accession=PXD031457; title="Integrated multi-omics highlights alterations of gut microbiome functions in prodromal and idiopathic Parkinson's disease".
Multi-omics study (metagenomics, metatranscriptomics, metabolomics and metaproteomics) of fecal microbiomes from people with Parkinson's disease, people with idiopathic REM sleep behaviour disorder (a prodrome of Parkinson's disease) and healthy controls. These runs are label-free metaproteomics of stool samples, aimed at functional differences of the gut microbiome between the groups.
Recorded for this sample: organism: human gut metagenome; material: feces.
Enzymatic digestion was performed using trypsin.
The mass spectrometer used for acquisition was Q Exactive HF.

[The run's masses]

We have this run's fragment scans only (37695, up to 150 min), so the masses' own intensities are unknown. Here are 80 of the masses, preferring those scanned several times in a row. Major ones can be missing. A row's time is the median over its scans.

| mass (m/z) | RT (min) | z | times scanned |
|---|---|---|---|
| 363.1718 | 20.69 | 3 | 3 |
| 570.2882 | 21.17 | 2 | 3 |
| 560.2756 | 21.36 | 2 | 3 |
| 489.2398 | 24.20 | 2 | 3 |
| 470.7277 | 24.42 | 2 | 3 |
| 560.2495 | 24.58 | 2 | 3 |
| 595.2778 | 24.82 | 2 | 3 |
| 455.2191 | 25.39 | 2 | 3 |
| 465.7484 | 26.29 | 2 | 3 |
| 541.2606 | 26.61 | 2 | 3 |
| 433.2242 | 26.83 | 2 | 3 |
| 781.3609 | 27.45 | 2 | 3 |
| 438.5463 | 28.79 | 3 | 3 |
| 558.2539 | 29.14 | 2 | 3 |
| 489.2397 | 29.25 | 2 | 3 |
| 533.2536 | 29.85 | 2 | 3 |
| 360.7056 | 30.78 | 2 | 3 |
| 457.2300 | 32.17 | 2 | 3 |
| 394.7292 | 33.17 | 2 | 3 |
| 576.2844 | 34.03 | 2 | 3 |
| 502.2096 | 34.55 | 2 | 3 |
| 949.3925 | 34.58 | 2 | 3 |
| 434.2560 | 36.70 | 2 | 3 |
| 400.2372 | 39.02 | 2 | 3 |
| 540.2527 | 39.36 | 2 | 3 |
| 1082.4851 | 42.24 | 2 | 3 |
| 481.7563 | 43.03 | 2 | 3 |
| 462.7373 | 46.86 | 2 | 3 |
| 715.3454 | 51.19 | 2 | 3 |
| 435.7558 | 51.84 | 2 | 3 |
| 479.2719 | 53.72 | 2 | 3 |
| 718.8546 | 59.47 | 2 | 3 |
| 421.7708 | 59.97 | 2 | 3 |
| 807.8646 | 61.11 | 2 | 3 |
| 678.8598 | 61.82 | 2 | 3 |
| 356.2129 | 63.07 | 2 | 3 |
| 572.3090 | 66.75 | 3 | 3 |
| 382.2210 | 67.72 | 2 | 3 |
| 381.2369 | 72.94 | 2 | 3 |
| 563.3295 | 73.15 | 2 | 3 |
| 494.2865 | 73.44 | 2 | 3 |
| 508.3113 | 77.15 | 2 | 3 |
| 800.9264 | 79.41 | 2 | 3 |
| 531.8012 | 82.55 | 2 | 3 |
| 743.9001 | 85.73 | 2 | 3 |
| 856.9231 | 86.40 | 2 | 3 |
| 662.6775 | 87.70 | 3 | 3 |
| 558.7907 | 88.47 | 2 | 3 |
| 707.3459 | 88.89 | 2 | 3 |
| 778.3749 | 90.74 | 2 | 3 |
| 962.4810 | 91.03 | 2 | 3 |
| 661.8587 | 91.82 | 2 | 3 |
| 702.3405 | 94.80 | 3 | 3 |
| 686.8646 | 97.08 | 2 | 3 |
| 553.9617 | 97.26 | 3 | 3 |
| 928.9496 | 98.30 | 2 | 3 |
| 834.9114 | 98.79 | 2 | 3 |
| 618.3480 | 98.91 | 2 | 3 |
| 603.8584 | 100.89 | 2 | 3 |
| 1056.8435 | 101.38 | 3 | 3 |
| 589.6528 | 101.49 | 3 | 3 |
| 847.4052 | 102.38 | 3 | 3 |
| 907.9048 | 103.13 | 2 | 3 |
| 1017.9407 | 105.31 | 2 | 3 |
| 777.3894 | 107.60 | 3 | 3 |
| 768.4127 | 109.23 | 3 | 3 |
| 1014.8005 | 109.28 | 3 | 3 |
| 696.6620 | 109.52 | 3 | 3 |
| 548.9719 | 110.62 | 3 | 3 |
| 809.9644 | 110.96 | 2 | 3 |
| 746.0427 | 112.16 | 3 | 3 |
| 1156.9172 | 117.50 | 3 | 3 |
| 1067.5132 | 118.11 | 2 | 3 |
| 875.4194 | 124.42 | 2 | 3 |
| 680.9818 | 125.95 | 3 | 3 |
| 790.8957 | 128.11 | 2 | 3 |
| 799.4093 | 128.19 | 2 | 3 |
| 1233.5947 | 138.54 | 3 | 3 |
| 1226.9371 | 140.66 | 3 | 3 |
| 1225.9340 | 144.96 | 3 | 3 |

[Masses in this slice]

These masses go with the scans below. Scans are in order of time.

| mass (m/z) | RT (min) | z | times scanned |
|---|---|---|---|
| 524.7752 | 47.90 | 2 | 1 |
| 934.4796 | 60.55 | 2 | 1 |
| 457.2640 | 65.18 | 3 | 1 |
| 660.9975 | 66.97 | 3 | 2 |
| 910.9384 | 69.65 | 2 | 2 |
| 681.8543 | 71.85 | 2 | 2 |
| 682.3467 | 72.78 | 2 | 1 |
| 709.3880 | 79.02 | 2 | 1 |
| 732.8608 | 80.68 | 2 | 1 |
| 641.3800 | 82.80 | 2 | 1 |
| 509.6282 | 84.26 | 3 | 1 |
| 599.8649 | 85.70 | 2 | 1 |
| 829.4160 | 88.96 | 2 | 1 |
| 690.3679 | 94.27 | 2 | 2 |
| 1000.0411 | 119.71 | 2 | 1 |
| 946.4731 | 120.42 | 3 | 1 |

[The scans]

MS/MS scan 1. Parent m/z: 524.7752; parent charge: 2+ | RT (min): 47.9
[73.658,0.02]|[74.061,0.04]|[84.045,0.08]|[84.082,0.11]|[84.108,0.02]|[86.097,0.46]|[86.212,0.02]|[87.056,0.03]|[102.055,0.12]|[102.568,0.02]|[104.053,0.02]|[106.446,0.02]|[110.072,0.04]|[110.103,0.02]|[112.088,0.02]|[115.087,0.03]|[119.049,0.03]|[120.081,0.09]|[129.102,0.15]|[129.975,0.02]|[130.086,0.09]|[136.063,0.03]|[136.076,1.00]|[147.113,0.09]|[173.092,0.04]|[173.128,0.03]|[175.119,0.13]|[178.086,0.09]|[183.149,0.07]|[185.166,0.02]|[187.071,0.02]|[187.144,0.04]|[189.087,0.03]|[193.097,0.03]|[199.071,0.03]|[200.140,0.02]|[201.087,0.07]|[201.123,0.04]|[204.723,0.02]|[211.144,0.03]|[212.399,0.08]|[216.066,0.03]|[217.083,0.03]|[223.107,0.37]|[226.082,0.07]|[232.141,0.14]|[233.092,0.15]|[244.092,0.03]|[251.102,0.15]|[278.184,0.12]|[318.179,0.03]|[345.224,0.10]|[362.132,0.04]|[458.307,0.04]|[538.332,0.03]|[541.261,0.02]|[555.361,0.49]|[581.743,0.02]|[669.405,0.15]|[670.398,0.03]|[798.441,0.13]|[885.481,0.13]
Fragment annotation:
- y1 +R, 175.119
- y2 +G, 232.141
- y3 +I, 345.224
- y4 +I, 458.307
- y5 +P, 555.361
- y5^2, 278.184
- y6 +N, 669.405
- y7 +E, 798.441
- y8 +S, 885.481
- b2 +YS, 251.102
- y5-NH3, 538.332
- b2-H2O, 233.092
- b3-H2O, 362.132
- a2, 223.107
- int PI-CO, 183.149
- int SE-CO, 189.087
- int SE-H2O, 199.071
- int PI, 211.144
- int SE, 217.083
- int EN-H2O, 226.082
- int EN, 244.092
- E-H2O immonium, 84.045
- L/I immonium, 86.097
- N immonium, 87.056
- E immonium, 102.055
- R-NH3 immonium, 112.088
- Y immonium, 136.076
Rank 1: YSENPIIGR, 0.99

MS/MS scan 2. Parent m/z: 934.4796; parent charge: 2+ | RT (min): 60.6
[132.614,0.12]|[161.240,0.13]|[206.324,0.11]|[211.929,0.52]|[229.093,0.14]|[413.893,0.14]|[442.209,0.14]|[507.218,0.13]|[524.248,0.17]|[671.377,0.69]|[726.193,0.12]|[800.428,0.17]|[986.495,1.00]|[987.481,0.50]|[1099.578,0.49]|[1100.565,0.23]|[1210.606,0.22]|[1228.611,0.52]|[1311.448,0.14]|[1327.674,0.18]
Fragment annotation:
- y6, 671.377
- y7 +E, 800.428
- y9 +GE, 986.495
- y10 +I, 1099.578
- y11 +E, 1228.611
- y12 +V, 1327.674
- y11-H2O, 1210.606
- b5-NH3, 524.248
- int NN, 229.093
Rank 1: VVNNNVEIGEEPVVNSR, 0.90

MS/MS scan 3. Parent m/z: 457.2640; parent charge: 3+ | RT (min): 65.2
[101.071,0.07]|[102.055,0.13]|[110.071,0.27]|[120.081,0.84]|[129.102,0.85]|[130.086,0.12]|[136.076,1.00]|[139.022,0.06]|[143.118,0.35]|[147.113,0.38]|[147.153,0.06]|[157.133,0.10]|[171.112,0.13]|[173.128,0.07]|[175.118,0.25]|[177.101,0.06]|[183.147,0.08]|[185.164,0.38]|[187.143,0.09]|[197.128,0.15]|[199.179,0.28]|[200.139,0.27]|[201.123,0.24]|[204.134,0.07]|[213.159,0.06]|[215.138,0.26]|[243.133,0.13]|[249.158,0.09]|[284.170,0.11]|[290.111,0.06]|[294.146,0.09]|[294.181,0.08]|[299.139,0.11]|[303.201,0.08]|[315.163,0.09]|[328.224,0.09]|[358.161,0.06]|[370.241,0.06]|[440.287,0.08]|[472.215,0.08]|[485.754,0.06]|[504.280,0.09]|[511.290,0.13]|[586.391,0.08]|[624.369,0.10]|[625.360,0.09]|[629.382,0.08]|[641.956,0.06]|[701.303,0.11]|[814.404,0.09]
Fragment annotation:
- y1 +K, 147.113
- y2 +M[+15.9949], 294.146
- y4 +PI, 504.280
- b2 +KA, 200.139
- b3 +D, 315.163
- b5 +PV, 511.290
- b6 +I, 624.369
- y1-H2O, 129.102
- y1-NH3, 130.086
- y4-CH4SO, 440.287
- E immonium, 102.055
Rank 1: KADPVILEPIM[+15.9949]K, 0.90

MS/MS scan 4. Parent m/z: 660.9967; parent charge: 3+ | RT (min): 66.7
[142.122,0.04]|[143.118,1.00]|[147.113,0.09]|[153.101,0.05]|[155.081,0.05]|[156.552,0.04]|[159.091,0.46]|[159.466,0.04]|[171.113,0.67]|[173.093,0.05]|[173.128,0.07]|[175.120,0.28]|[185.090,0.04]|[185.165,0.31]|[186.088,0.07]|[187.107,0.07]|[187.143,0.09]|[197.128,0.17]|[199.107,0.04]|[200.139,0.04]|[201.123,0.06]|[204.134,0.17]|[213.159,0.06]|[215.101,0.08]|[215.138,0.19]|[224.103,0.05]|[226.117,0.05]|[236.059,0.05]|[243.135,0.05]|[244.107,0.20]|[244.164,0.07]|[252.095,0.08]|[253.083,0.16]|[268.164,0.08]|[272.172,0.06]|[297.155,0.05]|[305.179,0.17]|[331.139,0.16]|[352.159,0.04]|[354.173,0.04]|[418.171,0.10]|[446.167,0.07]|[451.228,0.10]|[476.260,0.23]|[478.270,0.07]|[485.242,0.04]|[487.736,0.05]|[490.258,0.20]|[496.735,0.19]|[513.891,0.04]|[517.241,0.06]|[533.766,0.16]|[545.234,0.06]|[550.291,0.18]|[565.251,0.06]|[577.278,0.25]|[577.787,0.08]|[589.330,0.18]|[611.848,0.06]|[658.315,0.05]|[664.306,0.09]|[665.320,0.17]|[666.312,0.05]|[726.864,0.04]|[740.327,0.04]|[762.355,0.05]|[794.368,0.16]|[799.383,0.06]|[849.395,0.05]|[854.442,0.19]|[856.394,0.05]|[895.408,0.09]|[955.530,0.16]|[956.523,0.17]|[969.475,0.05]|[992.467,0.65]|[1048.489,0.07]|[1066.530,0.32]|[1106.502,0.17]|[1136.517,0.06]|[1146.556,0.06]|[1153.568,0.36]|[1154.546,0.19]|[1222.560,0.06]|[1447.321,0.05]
Fragment annotation:
- y1 +R, 175.120
- y3 +FE, 451.228
- y3^2, 226.117
- y4 +V, 550.291
- y5 +D, 665.320
- y6 +E, 794.368
- y7 +T, 895.408
- y8 +P, 992.467
- y8^2, 496.735
- y9 +N, 1106.502
- y8-H2O^2, 487.736
- y9-NH3^2, 545.234
Rank 1: GNIYGRLTNPTEDVFER, 0.95

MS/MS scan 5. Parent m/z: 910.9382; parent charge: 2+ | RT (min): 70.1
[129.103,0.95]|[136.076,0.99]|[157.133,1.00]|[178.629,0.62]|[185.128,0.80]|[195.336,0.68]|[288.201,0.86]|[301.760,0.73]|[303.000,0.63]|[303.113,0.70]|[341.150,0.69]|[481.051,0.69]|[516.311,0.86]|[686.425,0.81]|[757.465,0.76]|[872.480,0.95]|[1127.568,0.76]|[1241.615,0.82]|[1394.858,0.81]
Fragment annotation:
- y2 +LR, 288.201
- y4 +EV, 516.311
- y6 +AV, 686.425
- y7 +A, 757.465
- y8 +D, 872.480
- b2 +AL, 185.128
- y11-CH4SO, 1127.568
- y12-CH4SO, 1241.615
- a2, 157.133
Rank 1: ALTETNGDM[+15.9949]DAAVEVLR, 0.90

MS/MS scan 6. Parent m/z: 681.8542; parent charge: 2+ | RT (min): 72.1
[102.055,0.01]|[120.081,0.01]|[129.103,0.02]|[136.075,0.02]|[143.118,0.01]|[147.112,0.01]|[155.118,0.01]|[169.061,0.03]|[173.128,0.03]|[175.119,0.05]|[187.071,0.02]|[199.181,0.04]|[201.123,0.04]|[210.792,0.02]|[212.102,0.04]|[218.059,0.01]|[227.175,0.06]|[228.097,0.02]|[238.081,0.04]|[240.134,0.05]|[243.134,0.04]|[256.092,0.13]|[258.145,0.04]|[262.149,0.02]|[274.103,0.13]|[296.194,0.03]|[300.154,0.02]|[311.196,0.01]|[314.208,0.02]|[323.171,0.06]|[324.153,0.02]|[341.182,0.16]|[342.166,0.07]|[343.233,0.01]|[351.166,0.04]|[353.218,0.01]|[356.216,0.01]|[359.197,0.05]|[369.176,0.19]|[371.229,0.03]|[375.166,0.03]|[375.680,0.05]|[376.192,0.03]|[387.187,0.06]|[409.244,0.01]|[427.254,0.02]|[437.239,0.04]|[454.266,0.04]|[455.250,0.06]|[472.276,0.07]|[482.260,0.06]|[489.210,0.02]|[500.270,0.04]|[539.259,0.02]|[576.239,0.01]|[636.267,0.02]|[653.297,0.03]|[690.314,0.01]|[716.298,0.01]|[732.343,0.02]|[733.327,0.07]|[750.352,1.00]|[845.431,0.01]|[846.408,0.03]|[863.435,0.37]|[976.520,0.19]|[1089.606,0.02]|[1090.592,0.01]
Fragment annotation:
- y1 +R, 175.119
- y2 +S, 262.149
- y3 +N, 376.192
- y4 +Y, 539.259
- y5 +N, 653.297
- y6 +P, 750.352
- y6^2, 375.680
- y7 +L, 863.435
- y8 +L, 976.520
- y9 +L, 1089.606
- b2 +EG, 187.071
- b3 +S, 274.103
- b4 +L, 387.187
- b5 +L, 500.270
- y5-NH3, 636.267
- y6-H2O, 732.343
- y6-NH3, 733.327
- y7-H2O, 845.431
- y7-NH3, 846.408
- b2-H2O, 169.061
- b3-H2O, 256.092
- b4-H2O, 369.176
- b5-H2O, 482.260
- a1, 102.055
- a5, 472.276
- int SL-CO, 173.128
- int LL-CO, 199.181
- int SL, 201.123
- int PN, 212.102
- int LL, 227.175
- int GSL-H2O, 240.134
- int GSL, 258.145
- int SLL-H2O, 296.194
- int SLL, 314.208
- int GSLL, 371.229
- int PNY, 375.166
- int PNYN, 489.210
- int PNYNS, 576.239
- Y immonium, 136.075
Rank 1: EGSLLLPNYNSR, 0.99

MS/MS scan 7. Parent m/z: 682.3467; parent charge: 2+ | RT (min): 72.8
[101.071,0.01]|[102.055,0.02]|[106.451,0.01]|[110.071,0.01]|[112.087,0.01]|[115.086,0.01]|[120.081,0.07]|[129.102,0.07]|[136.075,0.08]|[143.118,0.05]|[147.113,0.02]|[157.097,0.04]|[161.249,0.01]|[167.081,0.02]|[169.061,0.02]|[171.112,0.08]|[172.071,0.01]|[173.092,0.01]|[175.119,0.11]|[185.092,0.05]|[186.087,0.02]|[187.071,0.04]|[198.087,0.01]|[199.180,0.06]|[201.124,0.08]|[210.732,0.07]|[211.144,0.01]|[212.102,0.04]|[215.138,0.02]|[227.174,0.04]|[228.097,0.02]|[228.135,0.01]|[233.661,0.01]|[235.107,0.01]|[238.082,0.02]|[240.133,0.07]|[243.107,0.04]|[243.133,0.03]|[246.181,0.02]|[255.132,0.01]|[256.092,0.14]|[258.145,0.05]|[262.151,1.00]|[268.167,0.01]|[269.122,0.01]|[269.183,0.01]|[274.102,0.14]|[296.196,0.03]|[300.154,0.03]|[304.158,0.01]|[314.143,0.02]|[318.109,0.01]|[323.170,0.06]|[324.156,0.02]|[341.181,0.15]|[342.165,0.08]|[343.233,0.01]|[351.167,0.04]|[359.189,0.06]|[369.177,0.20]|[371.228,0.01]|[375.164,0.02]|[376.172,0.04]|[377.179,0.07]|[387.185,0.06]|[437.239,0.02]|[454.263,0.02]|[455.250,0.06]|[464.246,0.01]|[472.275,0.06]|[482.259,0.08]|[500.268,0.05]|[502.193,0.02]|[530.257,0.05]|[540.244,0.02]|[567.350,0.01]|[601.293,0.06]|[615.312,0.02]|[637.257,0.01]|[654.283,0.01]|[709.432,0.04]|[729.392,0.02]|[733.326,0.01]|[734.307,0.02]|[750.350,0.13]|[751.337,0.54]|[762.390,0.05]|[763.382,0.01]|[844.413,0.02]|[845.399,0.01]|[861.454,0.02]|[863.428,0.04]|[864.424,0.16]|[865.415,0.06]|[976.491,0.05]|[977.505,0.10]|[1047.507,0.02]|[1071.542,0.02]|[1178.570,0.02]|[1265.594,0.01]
Against scan 6, this peptide measures about 0.99 Da heavier. The peaks in common include that scan's b2, b3, b4, b5, y1 and y2. Shifted by that mass, divided by the ion's charge: scan 6's y3 to 377.179, y4 to 540.244, y5 to 654.283, y6 to 751.337, y6^2 to 376.172.
Fragment annotation:
- y1 +R, 175.119
- y2 +S, 262.151
- y3 +N[+0.9840], 377.179
- y4 +Y, 540.244
- y5 +N, 654.283
- y6 +P, 751.337
- y6^2, 376.172
- y7 +L, 864.424
- y8 +L, 977.505
- b2 +EG, 187.071
- b3 +S, 274.102
- b4 +L, 387.185
- b5 +L, 500.268
- y5-NH3, 637.257
- y6-H2O, 733.326
- y6-NH3, 734.307
- b2-H2O, 169.061
- b3-H2O, 256.092
- b4-H2O, 369.177
- b5-H2O, 482.259
- a1, 102.055
- a4, 359.189
- a5, 472.275
- int LL-CO, 199.180
- int SL, 201.124
- int LP, 211.144
- int PN, 212.102
- int LL, 227.174
- int GSL-H2O, 240.133
- int GSL, 258.145
- int GSLL, 371.228
- int PNY, 375.164
- R-NH3 immonium, 112.087
- Y immonium, 136.075
Rank 1: EGSLLLPNYN[+0.9840]SR, 0.99

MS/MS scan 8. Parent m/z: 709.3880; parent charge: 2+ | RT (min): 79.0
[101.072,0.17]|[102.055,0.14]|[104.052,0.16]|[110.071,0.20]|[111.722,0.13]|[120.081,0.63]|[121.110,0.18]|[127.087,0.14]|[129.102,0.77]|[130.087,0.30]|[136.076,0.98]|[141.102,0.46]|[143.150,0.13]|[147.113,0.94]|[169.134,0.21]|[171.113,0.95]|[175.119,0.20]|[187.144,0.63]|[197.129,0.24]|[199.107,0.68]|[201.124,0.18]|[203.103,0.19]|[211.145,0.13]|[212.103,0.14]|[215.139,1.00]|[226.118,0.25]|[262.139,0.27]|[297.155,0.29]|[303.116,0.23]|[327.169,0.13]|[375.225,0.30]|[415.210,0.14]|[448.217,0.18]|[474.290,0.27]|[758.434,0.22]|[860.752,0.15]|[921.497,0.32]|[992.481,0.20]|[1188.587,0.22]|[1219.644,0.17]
Fragment annotation:
- y1 +K, 147.113
- y2 +D, 262.139
- y3 +L, 375.225
- y4 +V, 474.290
- y7 +NAV, 758.434
- y8 +Y, 921.497
- y12, 1219.644
- b2 +TP, 199.107
- b4 +AG, 327.169
- y1-H2O, 129.102
- y1-NH3, 130.087
- a2, 171.113
- int PAG, 226.118
- int PAGA, 297.155
- int AVYN, 448.217
- Y immonium, 136.076
Rank 1: TPAGAVYNAVVLDK, 0.99

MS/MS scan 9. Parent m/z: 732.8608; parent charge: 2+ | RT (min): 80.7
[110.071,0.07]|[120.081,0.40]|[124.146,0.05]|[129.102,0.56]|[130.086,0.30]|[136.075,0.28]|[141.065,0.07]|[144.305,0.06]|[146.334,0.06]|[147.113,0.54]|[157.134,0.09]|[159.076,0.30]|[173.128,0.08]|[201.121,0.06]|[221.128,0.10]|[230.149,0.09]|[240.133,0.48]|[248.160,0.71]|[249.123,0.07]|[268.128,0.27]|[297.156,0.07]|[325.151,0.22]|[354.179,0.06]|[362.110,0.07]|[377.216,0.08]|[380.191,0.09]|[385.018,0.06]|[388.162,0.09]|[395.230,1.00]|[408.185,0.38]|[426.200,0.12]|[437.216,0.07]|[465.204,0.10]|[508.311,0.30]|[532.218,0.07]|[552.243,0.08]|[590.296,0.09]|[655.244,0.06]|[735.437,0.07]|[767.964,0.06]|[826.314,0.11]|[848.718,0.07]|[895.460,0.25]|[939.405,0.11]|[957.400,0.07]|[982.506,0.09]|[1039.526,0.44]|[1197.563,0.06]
Fragment annotation:
- y1 +K, 147.113
- y2 +T, 248.160
- y3 +F, 395.230
- y4 +I, 508.311
- y6 +NL, 735.437
- y7 +C[+57.0215], 895.460
- y8 +S, 982.506
- y9 +G, 1039.526
- b3 +[-17.0265]-QGV, 268.128
- b4 +G, 325.151
- b5 +T, 426.200
- b10, 957.400
- y1-H2O, 129.102
- y1-NH3, 130.086
- y2-H2O, 230.149
- y3-H2O, 377.216
- y11-H2O^2, 590.296
- b5-H2O, 408.185
- b6-H2O, 465.204
- b7-H2O, 552.243
- b9-H2O, 826.314
- b10-H2O, 939.405
- a2, 141.065
- a3, 240.133
- a4, 297.156
- int GT, 159.076
- int FT-CO, 221.128
- int FT, 249.123
- int SC[+57.0215]N, 362.110
- int C[+57.0215]NL, 388.162
- F immonium, 120.081
Rank 1: [-17.0265]-QGVGTGSC[+57.0215]NLIFTK, 0.99

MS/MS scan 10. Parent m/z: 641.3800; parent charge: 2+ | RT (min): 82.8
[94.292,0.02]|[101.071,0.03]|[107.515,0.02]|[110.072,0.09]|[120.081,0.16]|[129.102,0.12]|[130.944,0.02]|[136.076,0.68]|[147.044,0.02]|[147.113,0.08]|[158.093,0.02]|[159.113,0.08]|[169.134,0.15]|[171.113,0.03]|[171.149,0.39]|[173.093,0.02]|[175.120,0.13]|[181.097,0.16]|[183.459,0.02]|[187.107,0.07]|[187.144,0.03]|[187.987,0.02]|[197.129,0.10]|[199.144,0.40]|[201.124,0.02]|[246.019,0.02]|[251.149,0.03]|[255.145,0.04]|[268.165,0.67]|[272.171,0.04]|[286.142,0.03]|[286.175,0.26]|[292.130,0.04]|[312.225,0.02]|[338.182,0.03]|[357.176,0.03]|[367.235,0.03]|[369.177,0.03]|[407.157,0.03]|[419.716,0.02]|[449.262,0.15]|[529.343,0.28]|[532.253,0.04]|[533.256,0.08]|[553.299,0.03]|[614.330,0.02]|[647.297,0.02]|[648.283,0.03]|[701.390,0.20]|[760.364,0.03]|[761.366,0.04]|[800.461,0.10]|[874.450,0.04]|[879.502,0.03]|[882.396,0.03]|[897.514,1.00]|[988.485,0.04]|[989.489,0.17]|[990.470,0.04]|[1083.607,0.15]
Fragment annotation:
- y1 +R, 175.120
- y5, 529.343
- y7 +GD, 701.390
- y8 +V, 800.461
- y9 +P, 897.514
- y9^2, 449.262
- y11 +SV, 1083.607
- b2 +VV, 199.144
- b3 +S, 286.175
- y1-NH3, 158.093
- y9-H2O, 879.502
- b3-H2O, 268.165
- b4-H2O, 367.235
- a2, 171.149
- int VS-CO, 159.113
- int VP-CO, 169.134
- int LG, 171.113
- int VS, 187.107
- int VP, 197.129
- int GDAL, 357.176
- int PVGD, 369.177
- int PVGDAL, 553.299
Rank 1: VVSVPVGDALLGR, 0.99

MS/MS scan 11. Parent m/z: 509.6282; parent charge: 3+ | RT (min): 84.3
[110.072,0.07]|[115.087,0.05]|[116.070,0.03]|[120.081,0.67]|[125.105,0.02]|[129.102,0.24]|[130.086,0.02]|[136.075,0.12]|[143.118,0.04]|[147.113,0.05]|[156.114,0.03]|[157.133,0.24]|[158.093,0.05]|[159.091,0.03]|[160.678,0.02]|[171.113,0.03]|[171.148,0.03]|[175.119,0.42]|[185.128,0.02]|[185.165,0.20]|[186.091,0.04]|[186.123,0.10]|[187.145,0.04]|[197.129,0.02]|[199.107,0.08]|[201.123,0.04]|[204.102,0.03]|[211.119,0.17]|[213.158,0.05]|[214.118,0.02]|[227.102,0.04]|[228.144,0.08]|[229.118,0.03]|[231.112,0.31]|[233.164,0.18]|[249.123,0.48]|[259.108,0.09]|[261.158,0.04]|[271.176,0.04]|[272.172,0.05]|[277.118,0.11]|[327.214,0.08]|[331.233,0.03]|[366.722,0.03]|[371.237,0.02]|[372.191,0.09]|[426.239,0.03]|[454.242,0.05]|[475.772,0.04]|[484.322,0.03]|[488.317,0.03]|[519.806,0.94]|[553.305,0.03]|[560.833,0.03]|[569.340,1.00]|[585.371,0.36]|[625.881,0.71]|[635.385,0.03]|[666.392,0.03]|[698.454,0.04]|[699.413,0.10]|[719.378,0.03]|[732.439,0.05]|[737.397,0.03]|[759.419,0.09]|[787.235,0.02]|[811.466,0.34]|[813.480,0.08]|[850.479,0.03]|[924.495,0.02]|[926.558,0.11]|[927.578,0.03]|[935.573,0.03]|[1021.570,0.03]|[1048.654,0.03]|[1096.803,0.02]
Fragment annotation:
- y1 +R, 175.119
- y4 +SLL, 488.317
- y5 +P, 585.371
- y7 +PE, 811.466
- y9^2 +AR, 519.806
- y10^2 +V, 569.340
- y11^2 +L, 625.881
- y12^2 +F, 699.413
- b2 +EF, 277.118
- y1-NH3, 158.093
- y2-NH3, 271.176
- y8-NH3^2, 475.772
- y9-NH3, 1021.570
- b2-H2O, 259.108
- b3-H2O, 372.191
- b8-H2O, 924.495
- a2, 249.123
- int VA-CO, 143.118
- int VA, 171.113
- int LV-CO, 185.165
- int PE-CO, 199.107
- int SL, 201.123
- int LV, 213.158
- int PE, 227.102
- int AR, 228.144
- int FL-CO, 233.164
- int FL, 261.158
- int VAR, 327.214
- int ARPE, 454.242
- F immonium, 120.081
Rank 1: EFLVARPEPSLLR, 0.99

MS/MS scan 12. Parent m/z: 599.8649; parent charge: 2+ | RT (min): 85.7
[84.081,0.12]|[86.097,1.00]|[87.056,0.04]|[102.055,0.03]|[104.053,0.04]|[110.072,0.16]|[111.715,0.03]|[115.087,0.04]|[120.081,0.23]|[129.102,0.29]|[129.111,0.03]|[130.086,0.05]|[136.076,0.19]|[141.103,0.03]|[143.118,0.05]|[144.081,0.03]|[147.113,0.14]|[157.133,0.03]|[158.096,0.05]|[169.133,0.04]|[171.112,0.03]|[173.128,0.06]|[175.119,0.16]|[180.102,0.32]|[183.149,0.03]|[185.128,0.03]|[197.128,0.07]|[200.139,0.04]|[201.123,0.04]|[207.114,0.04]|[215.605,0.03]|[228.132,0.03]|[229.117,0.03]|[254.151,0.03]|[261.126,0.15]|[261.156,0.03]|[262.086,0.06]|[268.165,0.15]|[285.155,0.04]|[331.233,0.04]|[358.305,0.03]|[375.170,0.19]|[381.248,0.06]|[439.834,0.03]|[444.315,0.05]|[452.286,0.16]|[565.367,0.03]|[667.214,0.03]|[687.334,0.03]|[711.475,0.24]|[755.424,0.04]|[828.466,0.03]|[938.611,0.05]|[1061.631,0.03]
Fragment annotation:
- y1 +K, 147.113
- y3 +AI, 331.233
- y4 +I, 444.315
- y7 +PAV, 711.475
- y9 +NI, 938.611
- b2 +IM[+15.9949], 261.126
- b3 +N, 375.170
- b7, 755.424
- y1-H2O, 129.102
- y1-NH3, 130.086
- b2-CH4SO, 197.128
- int PAV, 268.165
- int IPAV, 381.248
- int PAVIA, 452.286
- int PAVIAI, 565.367
- K-NH3 immonium, 84.081
- L/I immonium, 86.097
- N immonium, 87.056
- M immonium, 104.053
Rank 1: IM[+15.9949]NIPAVIAIK, 0.99

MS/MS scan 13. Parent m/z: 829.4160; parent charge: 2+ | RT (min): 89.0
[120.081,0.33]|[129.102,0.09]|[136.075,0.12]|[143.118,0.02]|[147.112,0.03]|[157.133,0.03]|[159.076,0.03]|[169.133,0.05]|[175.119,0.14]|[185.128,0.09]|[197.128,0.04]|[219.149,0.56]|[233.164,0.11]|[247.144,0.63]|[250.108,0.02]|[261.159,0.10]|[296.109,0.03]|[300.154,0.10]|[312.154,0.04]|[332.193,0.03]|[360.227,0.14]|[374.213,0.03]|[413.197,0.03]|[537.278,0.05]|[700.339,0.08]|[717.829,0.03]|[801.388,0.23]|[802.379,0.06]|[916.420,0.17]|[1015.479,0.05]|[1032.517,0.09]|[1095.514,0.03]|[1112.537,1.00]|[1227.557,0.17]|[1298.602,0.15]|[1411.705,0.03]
Fragment annotation:
- y1 +R, 175.119
- y3 +QA, 374.213
- y4 +Y, 537.278
- y5 +Y, 700.339
- y6 +T, 801.388
- y7 +D, 916.420
- y8 +V, 1015.479
- y9 +P, 1112.537
- y10 +D, 1227.557
- y11 +A, 1298.602
- b2 +VF, 247.144
- b3 +L, 360.227
- y9-NH3, 1095.514
- a2, 219.149
- int LA-CO, 157.133
- int PV-CO, 169.133
- int LA, 185.128
- int PV, 197.128
- int FL-CO, 233.164
- int FL, 261.159
- int LAD, 300.154
- int DPV, 312.154
- F immonium, 120.081
- Y immonium, 136.075
Rank 1: VFLADPVDTYYQAR, 0.99

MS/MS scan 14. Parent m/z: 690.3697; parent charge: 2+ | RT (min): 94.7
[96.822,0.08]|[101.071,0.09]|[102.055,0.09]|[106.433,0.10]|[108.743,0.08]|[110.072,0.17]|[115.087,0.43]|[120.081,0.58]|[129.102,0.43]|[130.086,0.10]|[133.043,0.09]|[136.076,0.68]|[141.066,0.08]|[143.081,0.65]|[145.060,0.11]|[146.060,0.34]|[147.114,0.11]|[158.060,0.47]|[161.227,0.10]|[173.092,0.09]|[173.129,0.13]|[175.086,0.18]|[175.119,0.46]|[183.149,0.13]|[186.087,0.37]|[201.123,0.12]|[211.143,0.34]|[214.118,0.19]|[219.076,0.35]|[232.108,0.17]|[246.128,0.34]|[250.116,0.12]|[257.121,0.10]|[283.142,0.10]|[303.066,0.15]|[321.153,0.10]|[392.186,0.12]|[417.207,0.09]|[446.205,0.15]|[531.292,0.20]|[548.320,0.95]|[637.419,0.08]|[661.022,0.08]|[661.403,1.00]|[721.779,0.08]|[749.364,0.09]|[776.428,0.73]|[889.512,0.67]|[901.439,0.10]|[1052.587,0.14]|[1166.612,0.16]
Fragment annotation:
- y1 +R, 175.119
- y4 +PLY, 548.320
- y5 +I, 661.403
- y6 +D, 776.428
- y7 +L, 889.512
- y8 +Y, 1052.587
- y9 +N, 1166.612
- b2 +AA, 143.081
- b3 +A, 214.118
- y2-NH3, 321.153
- y4-NH3, 531.292
- a2, 115.087
- int IP-CO, 183.149
- int AN, 186.087
- int IP, 211.143
- int AAN, 257.121
- Y immonium, 136.076
Rank 1: AAANYLDIPLYR, 0.99

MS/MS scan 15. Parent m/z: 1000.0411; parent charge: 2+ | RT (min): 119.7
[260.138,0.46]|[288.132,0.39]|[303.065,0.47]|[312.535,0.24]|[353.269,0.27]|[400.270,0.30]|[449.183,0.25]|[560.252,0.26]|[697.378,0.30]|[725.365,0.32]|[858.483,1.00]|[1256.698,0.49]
Fragment annotation:
- y8, 858.483
- y12, 1256.698
- b2 +TW, 288.132
- b6-H2O, 725.365
- a2, 260.138
Rank 1: TWLDNLGLEVPTTLGELK, 0.60

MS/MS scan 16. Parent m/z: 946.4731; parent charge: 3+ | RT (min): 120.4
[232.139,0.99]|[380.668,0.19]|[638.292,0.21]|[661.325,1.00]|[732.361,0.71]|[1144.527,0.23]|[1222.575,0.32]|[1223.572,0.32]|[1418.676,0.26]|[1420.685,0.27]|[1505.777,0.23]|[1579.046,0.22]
Fragment annotation:
- y2 +GR, 232.139
- y7, 661.325
- y8 +A, 732.361
- b11, 1222.575
- b13 +PV, 1418.676
- b11 M+1, 1223.572
Rank 1: IPSYNQLFSGDPVWATLDVAGTGVDGR with an M+2 precursor, 0.60

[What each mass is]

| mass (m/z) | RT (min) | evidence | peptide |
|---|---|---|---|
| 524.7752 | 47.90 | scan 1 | YSENPIIGR |
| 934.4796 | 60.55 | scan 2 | VVNNNVEIGEEPVVNSR |
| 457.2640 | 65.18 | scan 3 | KADPVILEPIM[+15.9949]K |
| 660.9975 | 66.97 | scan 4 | GNIYGRLTNPTEDVFER |
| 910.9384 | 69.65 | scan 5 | ALTETNGDM[+15.9949]DAAVEVLR |
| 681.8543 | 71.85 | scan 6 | EGSLLLPNYNSR |
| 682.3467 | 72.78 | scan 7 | EGSLLLPNYN[+0.9840]SR |
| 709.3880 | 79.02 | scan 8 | TPAGAVYNAVVLDK |
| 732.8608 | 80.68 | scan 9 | [-17.0265]-QGVGTGSC[+57.0215]NLIFTK |
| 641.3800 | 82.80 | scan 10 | VVSVPVGDALLGR |
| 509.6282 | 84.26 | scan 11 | EFLVARPEPSLLR |
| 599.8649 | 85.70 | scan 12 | IM[+15.9949]NIPAVIAIK |
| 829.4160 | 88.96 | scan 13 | VFLADPVDTYYQAR |
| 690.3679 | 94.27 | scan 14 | AAANYLDIPLYR |
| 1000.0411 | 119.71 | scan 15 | TWLDNLGLEVPTTLGELK (uncertain) |
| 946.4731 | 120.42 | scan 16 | IPSYNQLFSGDPVWATLDVAGTGVDGR with an M+2 precursor (uncertain) |